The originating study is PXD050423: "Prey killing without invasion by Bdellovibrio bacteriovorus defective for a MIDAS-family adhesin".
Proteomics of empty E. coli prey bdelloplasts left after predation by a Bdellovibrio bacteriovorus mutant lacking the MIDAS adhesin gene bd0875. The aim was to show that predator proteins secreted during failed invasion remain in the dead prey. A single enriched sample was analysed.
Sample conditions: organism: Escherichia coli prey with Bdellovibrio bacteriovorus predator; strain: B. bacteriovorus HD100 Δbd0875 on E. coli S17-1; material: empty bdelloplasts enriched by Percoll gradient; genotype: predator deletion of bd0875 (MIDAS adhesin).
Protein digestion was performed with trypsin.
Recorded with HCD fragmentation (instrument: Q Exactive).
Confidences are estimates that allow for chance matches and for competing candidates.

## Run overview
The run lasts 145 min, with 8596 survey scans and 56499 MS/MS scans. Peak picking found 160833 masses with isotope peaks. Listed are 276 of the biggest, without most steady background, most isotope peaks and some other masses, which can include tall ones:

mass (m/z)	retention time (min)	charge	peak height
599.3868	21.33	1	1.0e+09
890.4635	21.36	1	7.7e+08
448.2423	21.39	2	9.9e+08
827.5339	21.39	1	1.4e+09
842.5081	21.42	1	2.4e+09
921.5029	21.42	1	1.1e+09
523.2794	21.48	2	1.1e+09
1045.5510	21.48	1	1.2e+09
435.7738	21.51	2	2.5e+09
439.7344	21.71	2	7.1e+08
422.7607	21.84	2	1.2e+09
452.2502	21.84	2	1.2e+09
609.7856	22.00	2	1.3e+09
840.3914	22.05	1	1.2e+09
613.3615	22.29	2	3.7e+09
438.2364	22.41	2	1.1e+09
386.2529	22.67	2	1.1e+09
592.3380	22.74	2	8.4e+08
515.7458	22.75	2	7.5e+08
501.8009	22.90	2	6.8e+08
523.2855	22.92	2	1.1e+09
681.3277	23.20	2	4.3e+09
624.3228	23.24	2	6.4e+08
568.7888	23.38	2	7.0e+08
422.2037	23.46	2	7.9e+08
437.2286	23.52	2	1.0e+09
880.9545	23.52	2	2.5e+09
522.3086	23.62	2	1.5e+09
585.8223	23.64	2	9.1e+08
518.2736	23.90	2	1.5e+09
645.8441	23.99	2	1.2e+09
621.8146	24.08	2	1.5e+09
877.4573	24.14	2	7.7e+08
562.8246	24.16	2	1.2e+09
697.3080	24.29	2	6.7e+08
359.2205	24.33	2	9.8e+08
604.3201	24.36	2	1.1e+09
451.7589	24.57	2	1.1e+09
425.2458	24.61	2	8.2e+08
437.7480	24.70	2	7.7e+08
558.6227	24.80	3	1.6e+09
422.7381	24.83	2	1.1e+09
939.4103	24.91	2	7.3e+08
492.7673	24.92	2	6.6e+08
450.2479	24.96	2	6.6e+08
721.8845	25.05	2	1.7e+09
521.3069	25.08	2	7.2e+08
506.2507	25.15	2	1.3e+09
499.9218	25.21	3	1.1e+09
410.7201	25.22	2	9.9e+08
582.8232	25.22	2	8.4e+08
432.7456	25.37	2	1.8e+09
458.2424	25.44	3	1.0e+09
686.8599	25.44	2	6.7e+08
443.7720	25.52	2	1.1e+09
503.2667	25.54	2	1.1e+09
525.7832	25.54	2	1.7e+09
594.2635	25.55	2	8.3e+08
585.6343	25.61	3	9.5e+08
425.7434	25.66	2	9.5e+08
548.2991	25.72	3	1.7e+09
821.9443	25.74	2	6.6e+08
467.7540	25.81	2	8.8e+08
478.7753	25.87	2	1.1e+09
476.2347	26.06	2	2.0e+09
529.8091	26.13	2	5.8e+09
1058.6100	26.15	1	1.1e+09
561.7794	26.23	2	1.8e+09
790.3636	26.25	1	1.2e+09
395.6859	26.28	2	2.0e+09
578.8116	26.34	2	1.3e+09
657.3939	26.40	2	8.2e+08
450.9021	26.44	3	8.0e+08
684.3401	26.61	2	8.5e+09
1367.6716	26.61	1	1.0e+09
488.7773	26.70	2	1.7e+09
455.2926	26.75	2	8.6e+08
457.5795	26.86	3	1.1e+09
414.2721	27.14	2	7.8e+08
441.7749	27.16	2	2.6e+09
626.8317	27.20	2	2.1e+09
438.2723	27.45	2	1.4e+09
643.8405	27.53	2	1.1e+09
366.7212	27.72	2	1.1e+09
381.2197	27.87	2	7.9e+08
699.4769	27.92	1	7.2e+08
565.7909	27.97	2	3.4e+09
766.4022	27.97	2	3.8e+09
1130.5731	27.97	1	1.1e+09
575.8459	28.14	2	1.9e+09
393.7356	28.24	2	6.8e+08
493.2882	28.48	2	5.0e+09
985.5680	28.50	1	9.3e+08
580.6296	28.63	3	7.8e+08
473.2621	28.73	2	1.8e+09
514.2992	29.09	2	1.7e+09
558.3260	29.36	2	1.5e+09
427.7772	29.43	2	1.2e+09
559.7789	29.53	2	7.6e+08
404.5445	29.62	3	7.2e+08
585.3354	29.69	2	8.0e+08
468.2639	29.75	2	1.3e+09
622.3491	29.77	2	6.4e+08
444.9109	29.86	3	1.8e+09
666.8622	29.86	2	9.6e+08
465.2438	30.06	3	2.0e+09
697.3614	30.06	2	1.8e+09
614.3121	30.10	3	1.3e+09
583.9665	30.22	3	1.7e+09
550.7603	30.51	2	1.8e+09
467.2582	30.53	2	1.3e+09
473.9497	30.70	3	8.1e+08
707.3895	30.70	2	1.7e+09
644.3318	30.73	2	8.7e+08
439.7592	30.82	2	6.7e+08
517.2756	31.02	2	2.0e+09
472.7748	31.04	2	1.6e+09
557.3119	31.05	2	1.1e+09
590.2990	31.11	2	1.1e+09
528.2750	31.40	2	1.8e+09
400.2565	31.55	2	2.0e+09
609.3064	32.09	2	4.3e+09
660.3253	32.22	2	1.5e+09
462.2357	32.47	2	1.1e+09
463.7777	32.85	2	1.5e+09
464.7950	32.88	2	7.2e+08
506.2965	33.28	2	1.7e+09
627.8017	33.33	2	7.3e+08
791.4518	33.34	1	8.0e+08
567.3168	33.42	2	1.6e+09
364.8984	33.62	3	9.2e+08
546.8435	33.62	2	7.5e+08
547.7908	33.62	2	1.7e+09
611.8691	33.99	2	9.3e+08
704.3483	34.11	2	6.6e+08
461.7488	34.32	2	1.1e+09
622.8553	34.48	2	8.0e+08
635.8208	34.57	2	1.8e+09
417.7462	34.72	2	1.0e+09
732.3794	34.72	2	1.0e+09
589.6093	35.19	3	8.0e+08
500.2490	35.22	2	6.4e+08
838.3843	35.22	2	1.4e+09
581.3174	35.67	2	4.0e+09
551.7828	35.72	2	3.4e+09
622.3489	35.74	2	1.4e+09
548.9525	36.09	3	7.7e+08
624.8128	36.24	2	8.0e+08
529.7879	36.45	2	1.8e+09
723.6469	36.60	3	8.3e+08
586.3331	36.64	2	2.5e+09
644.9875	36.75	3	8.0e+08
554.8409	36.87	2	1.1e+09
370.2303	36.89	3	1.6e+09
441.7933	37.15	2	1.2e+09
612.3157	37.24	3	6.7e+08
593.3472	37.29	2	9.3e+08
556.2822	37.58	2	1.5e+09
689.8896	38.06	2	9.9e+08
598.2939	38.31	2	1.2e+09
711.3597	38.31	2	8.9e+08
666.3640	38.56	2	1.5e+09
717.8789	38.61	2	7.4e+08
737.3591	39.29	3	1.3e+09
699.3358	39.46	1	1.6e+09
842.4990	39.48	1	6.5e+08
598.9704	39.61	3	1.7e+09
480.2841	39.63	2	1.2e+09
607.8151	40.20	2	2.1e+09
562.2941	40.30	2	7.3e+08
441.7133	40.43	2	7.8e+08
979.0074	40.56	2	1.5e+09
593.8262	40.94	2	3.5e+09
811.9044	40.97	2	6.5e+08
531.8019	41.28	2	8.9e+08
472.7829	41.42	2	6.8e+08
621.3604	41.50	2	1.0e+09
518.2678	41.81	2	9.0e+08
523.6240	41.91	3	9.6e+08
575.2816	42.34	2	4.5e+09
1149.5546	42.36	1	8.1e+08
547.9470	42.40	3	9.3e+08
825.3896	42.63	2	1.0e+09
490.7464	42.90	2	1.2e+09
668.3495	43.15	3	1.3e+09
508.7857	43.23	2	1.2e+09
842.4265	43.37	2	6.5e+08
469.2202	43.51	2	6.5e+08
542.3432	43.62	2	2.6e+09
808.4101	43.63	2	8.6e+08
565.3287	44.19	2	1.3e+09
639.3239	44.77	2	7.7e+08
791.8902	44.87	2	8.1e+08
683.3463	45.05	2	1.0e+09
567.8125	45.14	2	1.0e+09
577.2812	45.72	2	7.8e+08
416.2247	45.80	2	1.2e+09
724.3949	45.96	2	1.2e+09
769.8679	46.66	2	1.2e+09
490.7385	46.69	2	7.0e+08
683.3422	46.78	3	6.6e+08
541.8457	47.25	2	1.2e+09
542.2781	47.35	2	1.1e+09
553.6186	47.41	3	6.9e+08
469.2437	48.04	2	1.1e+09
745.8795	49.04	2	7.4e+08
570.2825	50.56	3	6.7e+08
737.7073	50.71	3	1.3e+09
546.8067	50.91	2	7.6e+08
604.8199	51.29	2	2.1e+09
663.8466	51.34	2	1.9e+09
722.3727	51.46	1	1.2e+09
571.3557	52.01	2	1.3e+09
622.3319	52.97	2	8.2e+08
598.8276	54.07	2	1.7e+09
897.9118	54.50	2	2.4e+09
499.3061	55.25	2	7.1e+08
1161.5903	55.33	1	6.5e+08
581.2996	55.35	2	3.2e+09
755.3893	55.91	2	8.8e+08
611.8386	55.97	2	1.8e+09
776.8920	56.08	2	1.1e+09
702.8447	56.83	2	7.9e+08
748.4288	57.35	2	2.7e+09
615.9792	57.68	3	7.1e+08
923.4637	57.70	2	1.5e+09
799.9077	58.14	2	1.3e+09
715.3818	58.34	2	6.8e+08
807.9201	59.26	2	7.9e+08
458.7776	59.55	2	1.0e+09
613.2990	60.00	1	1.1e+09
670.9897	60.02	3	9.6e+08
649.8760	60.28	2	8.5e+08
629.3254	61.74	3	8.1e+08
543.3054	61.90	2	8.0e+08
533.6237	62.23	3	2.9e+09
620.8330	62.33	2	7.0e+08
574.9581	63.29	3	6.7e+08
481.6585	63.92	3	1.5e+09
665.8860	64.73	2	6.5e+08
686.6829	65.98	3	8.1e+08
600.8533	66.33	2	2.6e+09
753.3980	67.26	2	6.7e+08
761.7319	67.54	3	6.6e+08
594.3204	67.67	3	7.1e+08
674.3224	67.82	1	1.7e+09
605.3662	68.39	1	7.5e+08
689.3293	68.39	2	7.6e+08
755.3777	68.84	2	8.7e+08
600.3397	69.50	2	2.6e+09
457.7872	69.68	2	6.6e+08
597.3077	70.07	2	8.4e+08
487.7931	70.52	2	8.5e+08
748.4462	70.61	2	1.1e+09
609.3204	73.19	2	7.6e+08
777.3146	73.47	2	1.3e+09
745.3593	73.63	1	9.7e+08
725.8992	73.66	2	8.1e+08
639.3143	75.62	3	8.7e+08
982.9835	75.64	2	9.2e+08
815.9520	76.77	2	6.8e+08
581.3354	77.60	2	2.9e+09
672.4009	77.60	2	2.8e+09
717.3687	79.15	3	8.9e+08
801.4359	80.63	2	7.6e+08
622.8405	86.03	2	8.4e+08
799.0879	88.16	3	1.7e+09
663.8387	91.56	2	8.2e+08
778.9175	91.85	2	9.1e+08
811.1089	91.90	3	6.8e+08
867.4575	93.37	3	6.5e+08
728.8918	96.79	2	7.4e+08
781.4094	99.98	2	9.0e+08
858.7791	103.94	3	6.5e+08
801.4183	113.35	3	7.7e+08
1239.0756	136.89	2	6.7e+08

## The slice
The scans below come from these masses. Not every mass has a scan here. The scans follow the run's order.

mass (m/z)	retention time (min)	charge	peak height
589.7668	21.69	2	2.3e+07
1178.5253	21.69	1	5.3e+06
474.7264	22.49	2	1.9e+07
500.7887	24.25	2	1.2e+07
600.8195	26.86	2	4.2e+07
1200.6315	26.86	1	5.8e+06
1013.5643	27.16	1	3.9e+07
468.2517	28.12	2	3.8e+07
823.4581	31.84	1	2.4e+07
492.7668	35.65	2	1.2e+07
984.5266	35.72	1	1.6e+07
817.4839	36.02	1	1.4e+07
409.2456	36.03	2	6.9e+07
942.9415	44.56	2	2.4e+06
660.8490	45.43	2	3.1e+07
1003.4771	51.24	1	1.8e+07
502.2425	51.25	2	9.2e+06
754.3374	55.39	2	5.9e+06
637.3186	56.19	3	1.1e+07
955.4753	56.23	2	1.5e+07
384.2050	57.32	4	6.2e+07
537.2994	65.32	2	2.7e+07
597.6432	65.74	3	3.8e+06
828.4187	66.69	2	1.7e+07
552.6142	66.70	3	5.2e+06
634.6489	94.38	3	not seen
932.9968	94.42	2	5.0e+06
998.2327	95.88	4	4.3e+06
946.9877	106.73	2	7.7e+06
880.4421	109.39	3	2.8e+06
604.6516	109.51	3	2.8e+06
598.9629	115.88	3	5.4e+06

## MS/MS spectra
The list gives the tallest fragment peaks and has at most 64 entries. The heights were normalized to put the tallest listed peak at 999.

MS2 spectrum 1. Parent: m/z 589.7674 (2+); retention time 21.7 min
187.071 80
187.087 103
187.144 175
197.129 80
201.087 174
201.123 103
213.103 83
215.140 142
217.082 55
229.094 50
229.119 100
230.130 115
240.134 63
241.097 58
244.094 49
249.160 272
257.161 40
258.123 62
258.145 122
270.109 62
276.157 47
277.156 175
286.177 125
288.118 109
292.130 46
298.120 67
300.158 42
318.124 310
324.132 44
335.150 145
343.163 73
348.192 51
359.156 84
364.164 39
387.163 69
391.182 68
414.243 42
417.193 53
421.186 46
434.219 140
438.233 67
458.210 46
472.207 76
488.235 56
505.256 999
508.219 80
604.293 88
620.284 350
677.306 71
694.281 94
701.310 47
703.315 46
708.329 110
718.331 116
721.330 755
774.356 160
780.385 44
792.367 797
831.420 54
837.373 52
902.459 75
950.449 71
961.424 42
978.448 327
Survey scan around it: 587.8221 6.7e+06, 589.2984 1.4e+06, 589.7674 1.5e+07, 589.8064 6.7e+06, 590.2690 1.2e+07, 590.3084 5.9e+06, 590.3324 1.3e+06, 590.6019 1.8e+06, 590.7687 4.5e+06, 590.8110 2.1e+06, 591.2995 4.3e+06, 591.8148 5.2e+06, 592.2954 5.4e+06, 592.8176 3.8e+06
Best candidate: AEWATDAVC[Carbamidomethyl]R
Chance of being right: 99%
Lower-ranked matches: n/a
Peaks accounted for: 187.071 (internal-DA); 201.087 (b2); 217.082 (internal-TD); 230.130 (internal-WA-CO); 258.123 (internal-WA); 270.109 (internal-ATD-H2O); 288.118 (internal-ATD); 318.124 (y2-NH3); 335.150 (y2); 359.156 (internal-ATDA); 387.163 (b3); 417.193 (y3-NH3); 434.219 (y3); 488.235 (y4-NH3); 505.256 (y4); 620.284 (y5); 703.315 (y6-H2O); 721.330 (y6); 774.356 (y7-H2O); 792.367 (y7); 961.424 (y8-NH3); 978.448 (y8)

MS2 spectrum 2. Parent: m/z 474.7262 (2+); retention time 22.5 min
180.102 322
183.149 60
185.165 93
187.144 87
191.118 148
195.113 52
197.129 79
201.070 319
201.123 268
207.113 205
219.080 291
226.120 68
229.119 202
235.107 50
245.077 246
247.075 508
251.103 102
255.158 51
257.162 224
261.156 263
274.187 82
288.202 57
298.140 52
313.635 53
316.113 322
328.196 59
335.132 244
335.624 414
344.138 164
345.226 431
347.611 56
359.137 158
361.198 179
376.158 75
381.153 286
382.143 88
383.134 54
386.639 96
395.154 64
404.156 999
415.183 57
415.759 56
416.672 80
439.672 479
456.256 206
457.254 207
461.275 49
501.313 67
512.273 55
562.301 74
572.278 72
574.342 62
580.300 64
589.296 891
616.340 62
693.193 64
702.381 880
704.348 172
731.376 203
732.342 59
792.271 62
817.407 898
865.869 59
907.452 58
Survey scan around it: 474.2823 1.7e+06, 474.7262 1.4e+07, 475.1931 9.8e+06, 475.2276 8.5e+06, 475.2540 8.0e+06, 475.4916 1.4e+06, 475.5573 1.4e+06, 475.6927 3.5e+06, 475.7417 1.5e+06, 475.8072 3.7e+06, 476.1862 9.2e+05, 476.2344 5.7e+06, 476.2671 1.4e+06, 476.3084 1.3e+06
Best candidate: MDIDEAVR
Chance of being right: 95%
Lower-ranked matches: n/a
Peaks accounted for: 219.080 (a2); 247.075 (b2); 257.162 (y2-NH3); 274.187 (y2); 316.113 (internal-DEA); 328.196 (y3-NH3); 345.226 (y3); 415.183 (internal-DEAV); 456.256 (y4-H2O); 589.296 (y5); 702.381 (y6); 817.407 (y7)

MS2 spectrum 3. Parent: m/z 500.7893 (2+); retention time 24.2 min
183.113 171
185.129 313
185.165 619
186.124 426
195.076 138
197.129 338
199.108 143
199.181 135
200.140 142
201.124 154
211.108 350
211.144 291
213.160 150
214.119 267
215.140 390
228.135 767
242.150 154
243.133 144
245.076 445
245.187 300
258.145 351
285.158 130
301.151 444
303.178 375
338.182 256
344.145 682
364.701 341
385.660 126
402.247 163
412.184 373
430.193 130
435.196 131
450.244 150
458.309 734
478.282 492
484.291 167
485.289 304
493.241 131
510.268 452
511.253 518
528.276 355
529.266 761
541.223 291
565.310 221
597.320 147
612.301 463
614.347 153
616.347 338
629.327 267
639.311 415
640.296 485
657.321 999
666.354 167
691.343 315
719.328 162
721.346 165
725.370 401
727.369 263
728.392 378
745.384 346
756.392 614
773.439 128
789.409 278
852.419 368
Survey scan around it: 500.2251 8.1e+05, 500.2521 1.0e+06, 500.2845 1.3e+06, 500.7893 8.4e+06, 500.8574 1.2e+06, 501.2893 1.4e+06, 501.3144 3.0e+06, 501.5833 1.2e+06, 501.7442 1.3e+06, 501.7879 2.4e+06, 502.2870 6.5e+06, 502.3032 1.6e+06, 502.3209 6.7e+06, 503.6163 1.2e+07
Best candidate: VQGKDEVIL
Chance of being right: 95%
Lower-ranked matches: n/a
Peaks accounted for: 200.140 (a2); 211.108 (b2-NH3); 228.135 (b2); 245.187 (y2); 285.158 (b3); 301.151 (internal-GKD); 344.145 (internal-DEV); 430.193 (internal-GKDE); 510.268 (b5-H2O); 511.253 (b5-NH3); 528.276 (b5); 629.327 (a6); 639.311 (b6-H2O); 640.296 (b6-NH3); 657.321 (b6); 728.392 (a7); 756.392 (b7); 773.439 (y7)

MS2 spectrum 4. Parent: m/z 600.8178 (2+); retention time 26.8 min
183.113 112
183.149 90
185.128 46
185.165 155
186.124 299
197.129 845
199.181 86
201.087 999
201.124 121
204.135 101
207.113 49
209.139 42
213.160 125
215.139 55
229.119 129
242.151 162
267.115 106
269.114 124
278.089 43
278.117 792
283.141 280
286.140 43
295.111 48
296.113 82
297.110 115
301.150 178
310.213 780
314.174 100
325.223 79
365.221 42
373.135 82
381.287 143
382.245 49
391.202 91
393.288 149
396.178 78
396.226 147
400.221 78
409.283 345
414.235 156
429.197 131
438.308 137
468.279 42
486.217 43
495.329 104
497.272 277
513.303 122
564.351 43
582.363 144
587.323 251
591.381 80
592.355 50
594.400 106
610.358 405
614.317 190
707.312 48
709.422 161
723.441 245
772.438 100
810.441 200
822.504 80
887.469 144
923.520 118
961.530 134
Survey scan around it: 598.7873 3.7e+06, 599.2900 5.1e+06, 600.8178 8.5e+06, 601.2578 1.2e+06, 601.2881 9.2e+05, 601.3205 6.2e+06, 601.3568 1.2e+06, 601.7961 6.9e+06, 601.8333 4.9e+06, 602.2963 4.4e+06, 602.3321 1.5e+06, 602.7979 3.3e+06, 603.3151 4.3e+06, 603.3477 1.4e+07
Best candidate: AELDGKPVIVC[Carbamidomethyl]
Chance of being right: 99%
Lower-ranked matches: n/a
Peaks accounted for: 201.087 (b2); 278.117 (y2); 286.140 (internal-LDG); 301.150 (internal-DGK); 310.213 (internal-PVI); 314.174 (b3); 325.223 (internal-KPV); 382.245 (internal-GKPV); 391.202 (y3); 409.283 (internal-PVIV); 414.235 (internal-LDGK); 429.197 (b4); 438.308 (internal-KPVI); 486.217 (b5); 587.323 (y5); 614.317 (b6); 772.438 (y7); 810.441 (b8); 887.469 (y8); 923.520 (b9)

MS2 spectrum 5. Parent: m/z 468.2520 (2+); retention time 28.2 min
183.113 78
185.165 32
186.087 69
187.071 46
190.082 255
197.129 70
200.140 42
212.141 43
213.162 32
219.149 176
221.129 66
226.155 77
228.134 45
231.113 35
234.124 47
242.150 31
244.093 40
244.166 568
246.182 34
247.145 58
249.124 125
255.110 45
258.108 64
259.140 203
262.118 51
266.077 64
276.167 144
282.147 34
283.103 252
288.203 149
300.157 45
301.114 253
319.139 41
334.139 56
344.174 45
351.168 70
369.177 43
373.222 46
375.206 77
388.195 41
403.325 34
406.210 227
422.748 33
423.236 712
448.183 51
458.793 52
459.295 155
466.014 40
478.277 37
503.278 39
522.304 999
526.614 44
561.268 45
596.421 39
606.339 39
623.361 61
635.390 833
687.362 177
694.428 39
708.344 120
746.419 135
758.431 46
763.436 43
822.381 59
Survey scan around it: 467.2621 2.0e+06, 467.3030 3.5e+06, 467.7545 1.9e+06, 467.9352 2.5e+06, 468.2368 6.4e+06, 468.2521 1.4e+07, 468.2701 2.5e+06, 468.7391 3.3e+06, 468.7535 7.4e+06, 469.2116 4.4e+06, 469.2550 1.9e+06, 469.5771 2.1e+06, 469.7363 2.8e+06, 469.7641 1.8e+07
Best candidate: DGQLVFTR
Chance of being right: 99%
Lower-ranked matches: n/a
Peaks accounted for: 185.165 (internal-LV-CO); 186.087 (internal-GQ); 213.162 (internal-LV); 219.149 (internal-VF-CO); 221.129 (internal-FT-CO); 231.113 (internal-FT-H2O); 242.150 (internal-QL); 247.145 (internal-VF); 249.124 (internal-FT); 259.140 (y2-NH3); 276.167 (y2); 283.103 (b3-H2O); 301.114 (b3); 373.222 (y6-H2O²⁺); 406.210 (y3-NH3); 423.236 (y3); 522.304 (y4); 635.390 (y5); 746.419 (y6-NH3)

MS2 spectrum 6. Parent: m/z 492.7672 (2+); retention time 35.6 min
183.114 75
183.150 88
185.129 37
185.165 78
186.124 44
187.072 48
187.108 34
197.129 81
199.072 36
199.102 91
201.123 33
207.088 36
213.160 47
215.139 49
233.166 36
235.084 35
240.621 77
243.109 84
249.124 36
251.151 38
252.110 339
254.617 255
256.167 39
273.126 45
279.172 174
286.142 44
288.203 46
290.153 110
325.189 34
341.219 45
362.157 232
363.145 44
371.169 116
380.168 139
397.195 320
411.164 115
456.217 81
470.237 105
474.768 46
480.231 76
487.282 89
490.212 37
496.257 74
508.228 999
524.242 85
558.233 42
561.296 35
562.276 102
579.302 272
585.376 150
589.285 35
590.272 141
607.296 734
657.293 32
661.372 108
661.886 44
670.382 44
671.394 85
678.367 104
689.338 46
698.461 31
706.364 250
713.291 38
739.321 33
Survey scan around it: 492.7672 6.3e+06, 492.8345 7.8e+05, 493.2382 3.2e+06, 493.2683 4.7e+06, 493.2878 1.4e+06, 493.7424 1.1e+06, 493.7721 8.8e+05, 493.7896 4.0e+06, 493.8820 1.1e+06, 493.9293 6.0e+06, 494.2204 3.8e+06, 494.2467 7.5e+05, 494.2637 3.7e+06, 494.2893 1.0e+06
Best candidate: HNQQVVLF
Chance of being right: 95%
Lower-ranked matches: n/a
Peaks accounted for: 185.165 (internal-VL-CO); 213.160 (internal-VL); 235.084 (b2-NH3); 243.109 (internal-NQ); 252.110 (b2); 254.617 (b4²⁺); 279.172 (y2); 362.157 (b3-H2O); 363.145 (b3-NH3); 371.169 (internal-NQQ); 380.168 (b3); 470.237 (internal-NQQV); 480.231 (a4); 508.228 (b4); 579.302 (a5); 589.285 (b5-H2O); 590.272 (b5-NH3); 607.296 (b5); 678.367 (a6); 689.338 (b6-NH3); 706.364 (b6)

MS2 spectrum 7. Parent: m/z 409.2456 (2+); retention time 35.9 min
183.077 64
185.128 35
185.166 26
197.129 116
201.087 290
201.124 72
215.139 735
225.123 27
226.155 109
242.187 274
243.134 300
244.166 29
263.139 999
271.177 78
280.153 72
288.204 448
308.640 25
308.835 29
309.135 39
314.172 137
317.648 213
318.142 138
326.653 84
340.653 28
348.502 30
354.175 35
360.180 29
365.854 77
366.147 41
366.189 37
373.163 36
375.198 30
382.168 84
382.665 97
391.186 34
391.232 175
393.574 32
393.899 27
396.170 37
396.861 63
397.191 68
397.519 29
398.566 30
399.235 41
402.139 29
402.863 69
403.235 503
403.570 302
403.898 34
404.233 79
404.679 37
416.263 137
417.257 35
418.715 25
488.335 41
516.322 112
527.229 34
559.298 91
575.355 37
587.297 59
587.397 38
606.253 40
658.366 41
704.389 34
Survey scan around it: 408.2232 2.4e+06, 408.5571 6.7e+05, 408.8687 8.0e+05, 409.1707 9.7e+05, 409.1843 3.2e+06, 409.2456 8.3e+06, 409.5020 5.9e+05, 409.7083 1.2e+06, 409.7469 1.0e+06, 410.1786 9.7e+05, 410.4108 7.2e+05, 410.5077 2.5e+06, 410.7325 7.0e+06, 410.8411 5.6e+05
Best candidate: IEALKPF
Chance of being right: 95%
Lower-ranked matches: n/a
Peaks accounted for: 215.139 (a2); 225.123 (b2-H2O); 243.134 (b2); 263.139 (y2); 314.172 (b3); 391.232 (y3); 575.355 (y5); 704.389 (y6)

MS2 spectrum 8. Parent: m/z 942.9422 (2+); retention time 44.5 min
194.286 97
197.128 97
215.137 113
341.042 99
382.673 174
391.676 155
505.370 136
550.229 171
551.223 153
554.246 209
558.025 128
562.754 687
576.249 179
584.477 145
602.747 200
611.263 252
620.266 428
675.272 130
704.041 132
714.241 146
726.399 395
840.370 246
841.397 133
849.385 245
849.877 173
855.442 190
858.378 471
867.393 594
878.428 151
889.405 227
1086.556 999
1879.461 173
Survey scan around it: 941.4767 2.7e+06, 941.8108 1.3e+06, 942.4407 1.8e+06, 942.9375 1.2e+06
Best candidate: unidentified

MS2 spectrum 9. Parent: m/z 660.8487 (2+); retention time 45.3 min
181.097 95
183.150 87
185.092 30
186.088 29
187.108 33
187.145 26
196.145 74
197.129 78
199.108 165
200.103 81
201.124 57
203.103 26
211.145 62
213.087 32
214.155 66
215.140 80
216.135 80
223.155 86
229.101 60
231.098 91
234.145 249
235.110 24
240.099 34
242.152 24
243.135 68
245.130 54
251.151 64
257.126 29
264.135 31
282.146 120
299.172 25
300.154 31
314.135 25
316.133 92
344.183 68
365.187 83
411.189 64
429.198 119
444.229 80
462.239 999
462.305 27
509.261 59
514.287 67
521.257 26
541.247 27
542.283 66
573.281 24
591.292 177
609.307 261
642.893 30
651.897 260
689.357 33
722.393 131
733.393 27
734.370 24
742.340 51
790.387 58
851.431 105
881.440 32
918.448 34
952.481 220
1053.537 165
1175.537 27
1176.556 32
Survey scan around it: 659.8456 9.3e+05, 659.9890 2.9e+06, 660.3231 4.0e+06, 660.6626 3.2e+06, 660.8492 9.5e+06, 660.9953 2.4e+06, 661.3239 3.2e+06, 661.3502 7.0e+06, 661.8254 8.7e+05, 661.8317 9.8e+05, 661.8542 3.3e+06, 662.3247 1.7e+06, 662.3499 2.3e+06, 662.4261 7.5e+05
Best candidate: VAPTTELFPMSK
Chance of being right: 99%
Lower-ranked matches: n/a
Peaks accounted for: 181.097 (internal-PT-H2O); 185.092 (internal-TT-H2O); 199.108 (internal-PT); 203.103 (internal-TT); 213.087 (internal-TE-H2O); 215.140 (internal-EL-CO); 216.135 (y2-H2O); 229.101 (internal-PM); 231.098 (internal-TE); 234.145 (y2); 243.135 (internal-EL); 245.130 (internal-FP); 282.146 (internal-PTT-H2O); 300.154 (internal-PTT); 316.133 (internal-PMS); 344.183 (internal-TEL); 365.187 (y3); 429.198 (internal-PTTE); 444.229 (y4-H2O); 462.239 (y4); 542.283 (internal-PTTEL); 591.292 (y5-H2O); 609.307 (y5); 722.393 (y6); 851.431 (y7); 952.481 (y8); 1053.537 (y9)

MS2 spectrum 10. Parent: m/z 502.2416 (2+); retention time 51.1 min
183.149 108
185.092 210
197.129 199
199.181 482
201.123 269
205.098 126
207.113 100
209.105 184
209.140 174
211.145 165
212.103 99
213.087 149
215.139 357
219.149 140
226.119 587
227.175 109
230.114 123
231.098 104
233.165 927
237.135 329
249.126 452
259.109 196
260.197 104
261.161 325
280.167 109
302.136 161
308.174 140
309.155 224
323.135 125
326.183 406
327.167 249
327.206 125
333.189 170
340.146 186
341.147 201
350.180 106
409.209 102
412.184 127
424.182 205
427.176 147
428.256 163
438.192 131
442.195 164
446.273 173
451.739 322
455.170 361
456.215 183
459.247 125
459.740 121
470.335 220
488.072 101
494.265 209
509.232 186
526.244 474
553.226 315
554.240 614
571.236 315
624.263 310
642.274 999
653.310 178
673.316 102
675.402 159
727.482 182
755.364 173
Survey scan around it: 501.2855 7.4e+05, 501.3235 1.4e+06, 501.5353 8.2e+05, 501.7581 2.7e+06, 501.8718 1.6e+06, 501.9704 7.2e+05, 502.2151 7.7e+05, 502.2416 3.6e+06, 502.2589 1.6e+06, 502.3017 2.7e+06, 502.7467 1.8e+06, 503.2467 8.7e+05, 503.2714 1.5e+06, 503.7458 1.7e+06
Best candidate: DPQTEAIVM
Chance of being right: 99%
Lower-ranked matches: n/a
Peaks accounted for: 185.092 (a2); 213.087 (b2); 249.126 (y2); 302.136 (internal-TEA); 309.155 (internal-PQT-H2O); 323.135 (b3-H2O); 327.167 (internal-PQT); 341.147 (b3); 424.182 (b4-H2O); 442.195 (b4); 553.226 (b5-H2O); 571.236 (b5); 624.263 (b6-H2O); 642.274 (b6); 755.364 (b7)

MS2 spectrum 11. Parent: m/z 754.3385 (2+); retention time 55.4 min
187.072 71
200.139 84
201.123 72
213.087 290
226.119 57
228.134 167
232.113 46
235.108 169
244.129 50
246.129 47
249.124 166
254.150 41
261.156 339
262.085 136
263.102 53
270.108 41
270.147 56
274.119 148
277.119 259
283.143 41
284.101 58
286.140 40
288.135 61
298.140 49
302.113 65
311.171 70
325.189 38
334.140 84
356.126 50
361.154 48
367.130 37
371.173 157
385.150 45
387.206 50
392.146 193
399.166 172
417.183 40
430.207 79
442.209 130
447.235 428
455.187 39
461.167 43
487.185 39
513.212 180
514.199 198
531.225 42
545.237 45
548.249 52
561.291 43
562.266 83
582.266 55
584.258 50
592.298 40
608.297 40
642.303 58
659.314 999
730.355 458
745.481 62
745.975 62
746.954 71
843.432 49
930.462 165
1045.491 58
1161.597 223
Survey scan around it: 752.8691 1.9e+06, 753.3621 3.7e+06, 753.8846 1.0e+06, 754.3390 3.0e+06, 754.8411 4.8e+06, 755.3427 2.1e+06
Best candidate: ADFEDSLAPDWNK
Chance of being right: 99%
Lower-ranked matches: n/a
Peaks accounted for: 187.072 (b2); 244.129 (y2-NH3); 261.156 (y2); 334.140 (b3); 392.146 (internal-DFE); 399.166 (internal-PDW); 430.207 (y3-NH3); 447.235 (y3); 513.212 (internal-PDWN); 545.237 (y4-NH3); 562.266 (y4); 659.314 (y5); 730.355 (y6); 843.432 (y7); 930.462 (y8); 1045.491 (y9)

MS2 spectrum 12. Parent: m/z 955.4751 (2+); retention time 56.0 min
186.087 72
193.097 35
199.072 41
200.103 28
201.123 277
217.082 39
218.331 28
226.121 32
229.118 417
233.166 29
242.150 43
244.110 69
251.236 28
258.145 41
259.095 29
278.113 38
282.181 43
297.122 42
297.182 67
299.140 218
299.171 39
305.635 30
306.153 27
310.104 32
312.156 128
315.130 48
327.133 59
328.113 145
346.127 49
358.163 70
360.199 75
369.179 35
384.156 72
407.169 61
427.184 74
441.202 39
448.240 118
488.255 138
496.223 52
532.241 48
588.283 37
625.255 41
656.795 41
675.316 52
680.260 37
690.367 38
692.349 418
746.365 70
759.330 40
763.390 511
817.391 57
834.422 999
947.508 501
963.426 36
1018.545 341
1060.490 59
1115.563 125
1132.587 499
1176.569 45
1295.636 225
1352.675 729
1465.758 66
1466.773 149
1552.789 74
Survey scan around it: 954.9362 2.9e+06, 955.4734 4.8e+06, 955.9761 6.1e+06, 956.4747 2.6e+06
Best candidate: VEESLGYNAIAAGFQGQR
Chance of being right: 99%
Lower-ranked matches: n/a
Peaks accounted for: 186.087 (internal-NA); 199.072 (internal-ES-H2O); 200.103 (internal-AAG); 201.123 (a2); 217.082 (internal-ES); 229.118 (b2); 258.145 (internal-SLG); 259.095 (internal-EE); 278.113 (internal-YN); 299.171 (internal-NAI); 328.113 (internal-EES-H2O); 346.127 (internal-EES); 358.163 (b3); 360.199 (y3); 427.184 (b4-H2O); 488.255 (y4); 675.316 (y6-NH3); 692.349 (y6); 746.365 (y7-NH3); 763.390 (y7); 817.391 (y8-NH3); 834.422 (y8); 947.508 (y9); 1018.545 (y10); 1115.563 (y11-NH3); 1132.587 (y11); 1352.675 (y13); 1465.758 (y14); 1552.789 (y15)

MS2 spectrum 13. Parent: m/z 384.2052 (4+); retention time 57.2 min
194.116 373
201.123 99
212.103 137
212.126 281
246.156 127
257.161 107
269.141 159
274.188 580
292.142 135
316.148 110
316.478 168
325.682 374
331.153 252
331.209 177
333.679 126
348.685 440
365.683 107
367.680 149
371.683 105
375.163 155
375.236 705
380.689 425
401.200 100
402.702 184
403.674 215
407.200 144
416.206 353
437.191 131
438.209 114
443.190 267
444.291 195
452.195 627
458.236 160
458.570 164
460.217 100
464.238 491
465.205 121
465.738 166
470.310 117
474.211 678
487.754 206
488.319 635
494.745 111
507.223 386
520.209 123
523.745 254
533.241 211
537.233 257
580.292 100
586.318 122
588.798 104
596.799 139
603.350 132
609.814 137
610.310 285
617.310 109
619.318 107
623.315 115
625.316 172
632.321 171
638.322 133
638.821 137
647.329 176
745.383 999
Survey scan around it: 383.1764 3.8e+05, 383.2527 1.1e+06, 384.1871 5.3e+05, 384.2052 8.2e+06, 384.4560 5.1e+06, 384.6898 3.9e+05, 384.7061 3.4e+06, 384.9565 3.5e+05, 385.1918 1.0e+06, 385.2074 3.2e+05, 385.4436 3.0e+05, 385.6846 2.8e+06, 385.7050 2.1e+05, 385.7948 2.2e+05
Best candidate: VPTPNVSVVDLTVR and a calcium ion in place of two protons (+37.947 Da), position not fixed by the fragments
Chance of being right: 40%
Lower-ranked matches: n/a
Peaks accounted for: 257.161 (y2-NH3); 274.188 (y2); 375.236 (y3); 470.310 (y4-H2O); 488.319 (y4); 609.814 (y11-H2O²⁺); 610.310 (y11-NH3²⁺)

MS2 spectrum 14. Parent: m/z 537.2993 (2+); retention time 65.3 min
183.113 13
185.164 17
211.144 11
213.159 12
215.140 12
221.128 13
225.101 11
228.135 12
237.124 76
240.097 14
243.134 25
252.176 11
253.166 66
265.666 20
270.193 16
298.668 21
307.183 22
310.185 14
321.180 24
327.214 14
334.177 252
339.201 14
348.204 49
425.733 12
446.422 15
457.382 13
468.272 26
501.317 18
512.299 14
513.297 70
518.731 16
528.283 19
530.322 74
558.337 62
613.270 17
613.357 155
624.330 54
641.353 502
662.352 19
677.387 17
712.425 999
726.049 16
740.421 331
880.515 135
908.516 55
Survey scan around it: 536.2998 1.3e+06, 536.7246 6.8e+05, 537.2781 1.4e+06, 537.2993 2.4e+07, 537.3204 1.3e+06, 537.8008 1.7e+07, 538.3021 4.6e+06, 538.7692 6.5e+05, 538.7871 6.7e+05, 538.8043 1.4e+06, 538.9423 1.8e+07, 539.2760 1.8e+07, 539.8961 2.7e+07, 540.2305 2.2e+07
Best candidate: LRGWQVPAF
Chance of being right: 99%
Lower-ranked matches: n/a
Peaks accounted for: 228.135 (internal-QV); 237.124 (y2); 253.166 (b2-NH3); 270.193 (b2); 310.185 (b3-NH3); 321.180 (b5²⁺); 327.214 (b3); 334.177 (y3); 513.297 (b4); 613.357 (a5); 624.330 (b5-NH3); 641.353 (b5); 712.425 (a6); 740.421 (b6); 880.515 (a8); 908.516 (b8)

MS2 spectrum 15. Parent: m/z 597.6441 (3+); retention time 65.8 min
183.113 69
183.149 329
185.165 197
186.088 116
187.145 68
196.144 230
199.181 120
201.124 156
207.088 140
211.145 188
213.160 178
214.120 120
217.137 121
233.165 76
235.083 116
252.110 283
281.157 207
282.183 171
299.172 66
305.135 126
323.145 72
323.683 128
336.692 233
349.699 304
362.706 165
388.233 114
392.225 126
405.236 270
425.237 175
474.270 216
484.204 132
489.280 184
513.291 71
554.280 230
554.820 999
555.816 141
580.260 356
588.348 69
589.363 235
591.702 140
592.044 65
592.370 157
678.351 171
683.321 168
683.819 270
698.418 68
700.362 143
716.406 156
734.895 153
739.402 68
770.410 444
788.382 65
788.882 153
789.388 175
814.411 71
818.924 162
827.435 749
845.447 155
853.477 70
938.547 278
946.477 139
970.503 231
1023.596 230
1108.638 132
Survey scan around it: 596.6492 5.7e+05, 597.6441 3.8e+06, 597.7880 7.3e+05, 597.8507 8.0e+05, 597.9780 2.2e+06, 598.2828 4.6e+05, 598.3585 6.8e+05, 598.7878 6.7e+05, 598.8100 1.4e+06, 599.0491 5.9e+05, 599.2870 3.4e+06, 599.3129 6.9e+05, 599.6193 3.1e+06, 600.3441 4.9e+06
Best candidate: HNALLIFDEVQTGVGR, carrying a sodium ion in place of a proton (+21.982 Da) at an undetermined site
Chance of being right: 85%
Lower-ranked matches: n/a
Peaks accounted for: 214.120 (internal-GVG); 235.083 (b2-NH3); 252.110 (b2); 299.172 (internal-NAL); 305.135 (b3-H2O); 323.145 (b3); 349.699 (y7-H2O²⁺); 388.233 (y4); 405.236 (b7²⁺); 489.280 (y5); 678.351 (y12²⁺); 716.406 (y7); 734.895 (y13²⁺); 770.410 (y14²⁺); 818.924 (y15-NH3²⁺); 827.435 (y15²⁺); 845.447 (y8); 946.477 (b8)

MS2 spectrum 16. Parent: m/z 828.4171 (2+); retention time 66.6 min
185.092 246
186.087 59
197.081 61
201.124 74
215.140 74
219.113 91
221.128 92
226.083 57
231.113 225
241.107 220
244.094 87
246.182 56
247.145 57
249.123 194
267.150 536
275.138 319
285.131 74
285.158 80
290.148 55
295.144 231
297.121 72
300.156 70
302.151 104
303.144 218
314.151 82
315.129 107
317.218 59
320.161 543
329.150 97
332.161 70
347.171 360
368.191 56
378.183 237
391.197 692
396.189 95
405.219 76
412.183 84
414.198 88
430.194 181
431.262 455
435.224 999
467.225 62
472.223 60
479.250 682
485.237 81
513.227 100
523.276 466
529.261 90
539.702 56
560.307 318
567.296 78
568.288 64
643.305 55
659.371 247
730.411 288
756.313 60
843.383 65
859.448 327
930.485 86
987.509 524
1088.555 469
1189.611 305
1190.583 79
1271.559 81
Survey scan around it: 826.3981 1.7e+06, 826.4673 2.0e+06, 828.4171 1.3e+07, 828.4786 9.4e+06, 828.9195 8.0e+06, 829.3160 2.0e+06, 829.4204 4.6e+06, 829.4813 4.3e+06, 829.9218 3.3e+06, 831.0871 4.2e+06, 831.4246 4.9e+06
Best candidate: TAFFTTGAEAVENAVK
Chance of being right: 85%
Lower-ranked matches: TFAFTTGAEAVENAVK (prob. 10%)
Fragments explained for the first candidate: 246.182 (y2); 297.121 (internal-ENA-H2O); 300.156 (internal-EAV); 302.151 (b3-H2O); 315.129 (internal-ENA); 317.218 (y3); 320.161 (b3); 378.183 (internal-FFT-H2O); 396.189 (internal-FFT); 414.198 (internal-AVEN); 431.262 (y4); 467.225 (b4); 560.307 (y5); 659.371 (y6); 730.411 (y7); 859.448 (y8); 930.485 (y9); 987.509 (y10); 1088.555 (y11); 1189.611 (y12)

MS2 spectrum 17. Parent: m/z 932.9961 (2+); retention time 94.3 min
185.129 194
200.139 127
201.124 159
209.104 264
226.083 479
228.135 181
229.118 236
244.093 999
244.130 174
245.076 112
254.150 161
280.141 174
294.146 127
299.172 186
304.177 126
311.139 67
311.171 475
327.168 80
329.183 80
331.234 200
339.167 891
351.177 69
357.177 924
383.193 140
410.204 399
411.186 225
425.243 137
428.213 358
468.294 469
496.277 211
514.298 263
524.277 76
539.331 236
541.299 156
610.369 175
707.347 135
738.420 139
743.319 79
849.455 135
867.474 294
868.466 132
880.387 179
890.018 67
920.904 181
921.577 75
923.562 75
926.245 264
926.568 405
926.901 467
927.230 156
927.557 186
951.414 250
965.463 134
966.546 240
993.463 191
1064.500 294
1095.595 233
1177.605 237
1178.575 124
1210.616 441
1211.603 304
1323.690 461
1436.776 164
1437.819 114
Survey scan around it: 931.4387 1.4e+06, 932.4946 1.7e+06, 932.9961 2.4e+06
Best candidate: ENLALLDEVEQAAHALK via the M+1 peak
Chance of being right: 99%
Lower-ranked matches: n/a
Peaks accounted for: 185.129 (internal-LA); 200.139 (internal-NL-CO); 201.124 (internal-LD-CO); 209.104 (internal-AH); 226.083 (b2-H2O); 228.135 (internal-NL); 229.118 (internal-LD); 244.093 (b2); 245.076 (internal-DE); 280.141 (internal-AAH); 299.172 (internal-NLA); 329.183 (a3); 331.234 (y3); 339.167 (b3-H2O); 351.177 (internal-AAHA); 357.177 (b3); 410.204 (b4-H2O); 411.186 (b4-NH3); 428.213 (b4); 468.294 (y4); 524.277 (b5-NH3); 539.331 (y5); 541.299 (b5); 610.369 (y6); 738.420 (y7); 849.455 (y8-H2O); 867.474 (y8); 966.546 (y9); 1210.616 (y11); 1323.690 (y12); 1436.776 (y13)

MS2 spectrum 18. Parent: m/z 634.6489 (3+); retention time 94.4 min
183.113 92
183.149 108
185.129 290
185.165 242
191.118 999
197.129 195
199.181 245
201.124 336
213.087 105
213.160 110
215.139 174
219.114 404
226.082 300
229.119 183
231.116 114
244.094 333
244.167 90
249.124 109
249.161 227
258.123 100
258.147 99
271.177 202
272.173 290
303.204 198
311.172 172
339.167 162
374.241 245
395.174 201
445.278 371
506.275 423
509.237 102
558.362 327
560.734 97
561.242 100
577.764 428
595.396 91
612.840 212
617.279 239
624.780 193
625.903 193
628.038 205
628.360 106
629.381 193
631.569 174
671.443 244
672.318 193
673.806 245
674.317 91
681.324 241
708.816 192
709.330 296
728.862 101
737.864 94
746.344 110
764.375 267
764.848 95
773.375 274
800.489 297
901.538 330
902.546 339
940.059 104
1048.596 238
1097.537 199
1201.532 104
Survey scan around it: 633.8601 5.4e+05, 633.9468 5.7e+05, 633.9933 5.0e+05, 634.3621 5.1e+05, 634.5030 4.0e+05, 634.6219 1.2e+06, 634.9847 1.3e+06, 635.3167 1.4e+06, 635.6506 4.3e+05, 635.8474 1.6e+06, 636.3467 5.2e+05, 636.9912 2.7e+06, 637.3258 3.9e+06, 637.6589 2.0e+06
Best candidate: ENLALLDEVEQAAHALK and a calcium ion in place of two protons (+37.947 Da), position not fixed by the fragments
Chance of being right: 40%
Lower-ranked matches: n/a
Peaks accounted for: 226.082 (b2-H2O); 244.094 (b2); 339.167 (b3-H2O); 624.780 (y11²⁺); 672.318 (y12-H2O²⁺); 681.324 (y12²⁺); 728.862 (y13-H2O²⁺); 737.864 (y13²⁺); 764.375 (y14-H2O²⁺); 773.375 (y14²⁺)

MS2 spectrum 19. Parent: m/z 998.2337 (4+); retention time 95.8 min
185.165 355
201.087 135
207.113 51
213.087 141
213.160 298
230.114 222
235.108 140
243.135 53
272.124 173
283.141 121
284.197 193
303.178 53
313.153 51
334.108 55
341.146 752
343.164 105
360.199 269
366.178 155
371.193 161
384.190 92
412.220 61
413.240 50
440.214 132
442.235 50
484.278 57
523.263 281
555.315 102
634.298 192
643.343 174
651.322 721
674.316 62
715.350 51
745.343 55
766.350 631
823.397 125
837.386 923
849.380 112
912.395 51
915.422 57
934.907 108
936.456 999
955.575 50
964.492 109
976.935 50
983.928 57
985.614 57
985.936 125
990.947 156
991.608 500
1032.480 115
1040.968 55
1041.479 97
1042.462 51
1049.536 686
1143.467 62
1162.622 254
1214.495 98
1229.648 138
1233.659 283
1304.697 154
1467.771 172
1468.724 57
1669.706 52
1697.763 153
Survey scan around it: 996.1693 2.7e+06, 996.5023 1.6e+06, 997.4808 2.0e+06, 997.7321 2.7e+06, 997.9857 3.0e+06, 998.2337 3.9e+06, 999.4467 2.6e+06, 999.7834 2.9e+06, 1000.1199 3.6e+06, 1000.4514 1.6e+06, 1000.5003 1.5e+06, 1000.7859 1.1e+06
Best candidate: IAAKASC[Carbamidomethyl]AEGETIHNM[Oxidation]PGGATPDQVYAALLVADQYGQR
Chance of being right: 90%
Lower-ranked matches: n/a
Peaks accounted for: 185.165 (internal-LV-CO); 201.087 (internal-AE); 207.113 (internal-YA-CO); 213.087 (internal-PD); 213.160 (internal-LV); 230.114 (internal-GAT); 235.108 (internal-YA); 283.141 (internal-PGGA); 284.197 (internal-LVA); 303.178 (y2); 341.146 (internal-PDQ); 343.164 (internal-DQV); 360.199 (y3); 384.190 (internal-PGGAT); 440.214 (internal-PDQV); 523.263 (y4); 634.298 (y5-NH3); 651.322 (y5); 674.316 (internal-PDQVYA); 766.350 (y6); 837.386 (y7); 936.456 (y8); 1049.536 (y9); 1162.622 (y10); 1233.659 (y11); 1304.697 (y12); 1467.771 (y13)

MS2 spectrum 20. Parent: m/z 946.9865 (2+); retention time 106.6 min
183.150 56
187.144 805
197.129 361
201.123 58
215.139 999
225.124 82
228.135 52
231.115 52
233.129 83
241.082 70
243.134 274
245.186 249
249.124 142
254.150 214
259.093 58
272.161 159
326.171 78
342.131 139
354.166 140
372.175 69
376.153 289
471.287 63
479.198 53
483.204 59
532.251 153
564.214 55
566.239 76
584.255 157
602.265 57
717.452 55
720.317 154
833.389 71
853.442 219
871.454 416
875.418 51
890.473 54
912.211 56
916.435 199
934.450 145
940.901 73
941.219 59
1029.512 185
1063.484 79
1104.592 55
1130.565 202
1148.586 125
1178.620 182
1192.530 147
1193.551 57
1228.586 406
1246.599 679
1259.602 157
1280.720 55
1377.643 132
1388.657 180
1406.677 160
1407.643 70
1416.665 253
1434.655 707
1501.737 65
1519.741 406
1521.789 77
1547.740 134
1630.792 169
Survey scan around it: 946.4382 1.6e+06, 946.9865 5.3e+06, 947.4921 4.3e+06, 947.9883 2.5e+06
Best candidate: ELEETIRPYDMGITLL
Chance of being right: 99%
Lower-ranked matches: n/a
Peaks accounted for: 215.139 (a2); 225.124 (b2-H2O); 241.082 (internal-EE-H2O); 243.134 (b2); 245.186 (y2); 254.150 (internal-GIT-H2O); 259.093 (internal-EE); 272.161 (internal-GIT); 354.166 (b3-H2O); 372.175 (b3); 376.153 (internal-PYD); 483.204 (b4-H2O); 532.251 (internal-RPYD); 564.214 (internal-PYDMG); 584.255 (b5-H2O); 602.265 (b5); 853.442 (b7-H2O); 871.454 (b7); 1178.620 (y10); 1228.586 (b10-H2O); 1246.599 (b10); 1377.643 (b11); 1416.665 (b12-H2O); 1434.655 (b12); 1519.741 (a13); 1521.789 (y13); 1547.740 (b13); 1630.792 (b14-H2O)

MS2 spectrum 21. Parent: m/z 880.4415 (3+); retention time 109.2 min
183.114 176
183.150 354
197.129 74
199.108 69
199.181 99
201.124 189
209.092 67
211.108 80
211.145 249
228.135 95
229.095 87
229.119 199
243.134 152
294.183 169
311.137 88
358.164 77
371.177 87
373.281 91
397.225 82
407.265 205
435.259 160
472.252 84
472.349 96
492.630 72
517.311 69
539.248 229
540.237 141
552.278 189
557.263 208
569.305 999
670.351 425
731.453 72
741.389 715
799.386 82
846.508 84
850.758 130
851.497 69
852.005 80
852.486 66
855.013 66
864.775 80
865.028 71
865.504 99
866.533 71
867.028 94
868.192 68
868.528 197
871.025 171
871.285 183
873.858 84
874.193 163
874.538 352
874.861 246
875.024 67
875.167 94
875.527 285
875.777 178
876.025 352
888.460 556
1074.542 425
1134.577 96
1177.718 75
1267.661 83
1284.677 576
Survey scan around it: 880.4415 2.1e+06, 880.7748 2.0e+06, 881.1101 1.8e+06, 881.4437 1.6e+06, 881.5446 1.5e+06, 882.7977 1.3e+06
Best candidate: EVEQALESAVNNAPIWFATPPAER
Chance of being right: 90%
Lower-ranked matches: n/a
Peaks accounted for: 183.150 (internal-PI-CO); 199.108 (internal-TP); 201.124 (a2); 211.108 (b2-H2O); 211.145 (internal-PI); 229.095 (internal-NN); 229.119 (b2); 243.134 (internal-LE); 358.164 (b3); 397.225 (internal-PIW); 472.252 (y4); 539.248 (b5-H2O); 540.237 (b5-NH3); 552.278 (y5-NH3); 557.263 (b5); 569.305 (y5); 741.389 (y7); 799.386 (b7); 888.460 (y8); 1074.542 (y9); 1267.661 (y11-NH3); 1284.677 (y11)

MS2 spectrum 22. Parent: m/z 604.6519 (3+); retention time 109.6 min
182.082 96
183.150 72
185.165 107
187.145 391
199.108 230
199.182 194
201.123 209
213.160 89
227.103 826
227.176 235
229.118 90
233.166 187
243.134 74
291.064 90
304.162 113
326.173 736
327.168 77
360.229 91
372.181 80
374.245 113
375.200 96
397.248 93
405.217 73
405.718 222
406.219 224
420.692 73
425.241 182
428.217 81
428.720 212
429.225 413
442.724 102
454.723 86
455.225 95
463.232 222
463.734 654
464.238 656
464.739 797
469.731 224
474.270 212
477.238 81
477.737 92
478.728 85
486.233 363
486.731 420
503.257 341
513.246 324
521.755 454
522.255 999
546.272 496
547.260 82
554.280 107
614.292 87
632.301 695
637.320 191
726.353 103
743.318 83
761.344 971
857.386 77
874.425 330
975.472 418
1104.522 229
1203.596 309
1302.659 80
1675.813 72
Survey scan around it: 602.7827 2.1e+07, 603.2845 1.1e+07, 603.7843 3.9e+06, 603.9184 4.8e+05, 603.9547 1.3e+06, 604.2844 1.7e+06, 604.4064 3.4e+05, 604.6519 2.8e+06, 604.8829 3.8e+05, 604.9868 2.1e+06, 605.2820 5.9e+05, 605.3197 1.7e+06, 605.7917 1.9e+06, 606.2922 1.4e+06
Best candidate: GLLPEVVETIEEQAER
Chance of being right: 99%
Lower-ranked matches: n/a
Peaks accounted for: 304.162 (y2); 326.173 (internal-PEV); 372.181 (internal-IEE); 375.200 (y3); 425.241 (internal-PEVV); 486.233 (y4-NH3); 503.257 (y4); 554.280 (internal-PEVVE); 614.292 (y5-H2O); 632.301 (y5); 761.344 (y6); 874.425 (y7); 975.472 (y8); 1104.522 (y9); 1203.596 (y10); 1302.659 (y11)

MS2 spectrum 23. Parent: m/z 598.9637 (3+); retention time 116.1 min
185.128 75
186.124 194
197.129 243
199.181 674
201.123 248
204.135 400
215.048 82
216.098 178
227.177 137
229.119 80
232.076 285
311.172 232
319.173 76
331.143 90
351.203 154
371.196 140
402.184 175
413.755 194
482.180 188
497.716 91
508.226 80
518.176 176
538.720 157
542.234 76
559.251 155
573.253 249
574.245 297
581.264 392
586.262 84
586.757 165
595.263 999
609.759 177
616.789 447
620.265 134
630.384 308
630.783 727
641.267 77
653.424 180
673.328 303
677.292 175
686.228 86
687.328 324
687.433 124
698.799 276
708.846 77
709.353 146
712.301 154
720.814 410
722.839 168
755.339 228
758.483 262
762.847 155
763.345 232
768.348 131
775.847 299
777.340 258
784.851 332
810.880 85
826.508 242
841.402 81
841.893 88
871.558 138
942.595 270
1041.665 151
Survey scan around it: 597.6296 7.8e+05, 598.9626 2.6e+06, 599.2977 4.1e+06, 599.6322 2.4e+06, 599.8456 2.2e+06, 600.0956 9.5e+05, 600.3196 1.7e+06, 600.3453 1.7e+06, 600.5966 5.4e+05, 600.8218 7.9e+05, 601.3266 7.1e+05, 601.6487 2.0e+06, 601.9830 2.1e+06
Best candidate: LLSNFFAQTEALAFGK, carrying a calcium ion in place of two protons (+37.947 Da) at an undetermined site
Chance of being right: 25%
Lower-ranked matches: n/a
Peaks accounted for: 186.124 (y2-H2O); 199.181 (a2); 204.135 (y2); 227.177 (b2); 351.203 (y3); 755.339 (y7-H2O); 775.847 (y14-H2O²⁺); 784.851 (y14²⁺); 841.402 (y15²⁺)

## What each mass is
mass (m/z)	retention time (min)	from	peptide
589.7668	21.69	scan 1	AEWATDAVC[Carbamidomethyl]R
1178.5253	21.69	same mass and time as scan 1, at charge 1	AEWATDAVC[Carbamidomethyl]R
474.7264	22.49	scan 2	MDIDEAVR
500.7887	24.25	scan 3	VQGKDEVIL
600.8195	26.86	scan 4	AELDGKPVIVC[Carbamidomethyl]
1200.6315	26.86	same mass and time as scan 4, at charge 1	AELDGKPVIVC[Carbamidomethyl]
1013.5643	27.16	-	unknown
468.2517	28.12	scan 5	DGQLVFTR
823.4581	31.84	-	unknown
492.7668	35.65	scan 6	HNQQVVLF
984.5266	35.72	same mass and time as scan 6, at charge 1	HNQQVVLF
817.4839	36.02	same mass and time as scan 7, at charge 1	IEALKPF
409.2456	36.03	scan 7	IEALKPF
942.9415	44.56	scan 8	unknown
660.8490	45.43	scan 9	VAPTTELFPMSK
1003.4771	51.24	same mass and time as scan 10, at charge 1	DPQTEAIVM
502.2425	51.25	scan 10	DPQTEAIVM
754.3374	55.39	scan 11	ADFEDSLAPDWNK
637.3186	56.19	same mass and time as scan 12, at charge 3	VEESLGYNAIAAGFQGQR
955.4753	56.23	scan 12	VEESLGYNAIAAGFQGQR
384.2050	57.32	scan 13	VPTPNVSVVDLTVR with a calcium ion in place of two protons (+37.947 Da) (unlocalised) (only a guess)
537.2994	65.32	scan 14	LRGWQVPAF
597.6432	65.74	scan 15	HNALLIFDEVQTGVGR with a sodium ion in place of a proton (+21.982 Da) (unlocalised)
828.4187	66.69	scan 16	TAFFTTGAEAVENAVK
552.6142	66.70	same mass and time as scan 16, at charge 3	TAFFTTGAEAVENAVK
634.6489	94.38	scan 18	ENLALLDEVEQAAHALK with a calcium ion in place of two protons (+37.947 Da) (unlocalised) (only a guess)
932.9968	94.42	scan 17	ENLALLDEVEQAAHALK via the M+1 peak
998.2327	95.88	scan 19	IAAKASC[Carbamidomethyl]AEGETIHNM[Oxidation]PGGATPDQVYAALLVADQYGQR
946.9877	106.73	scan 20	ELEETIRPYDMGITLL
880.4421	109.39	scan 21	EVEQALESAVNNAPIWFATPPAER
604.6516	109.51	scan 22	GLLPEVVETIEEQAER
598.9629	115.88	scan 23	LLSNFFAQTEALAFGK with a calcium ion in place of two protons (+37.947 Da) (unlocalised) (only a guess)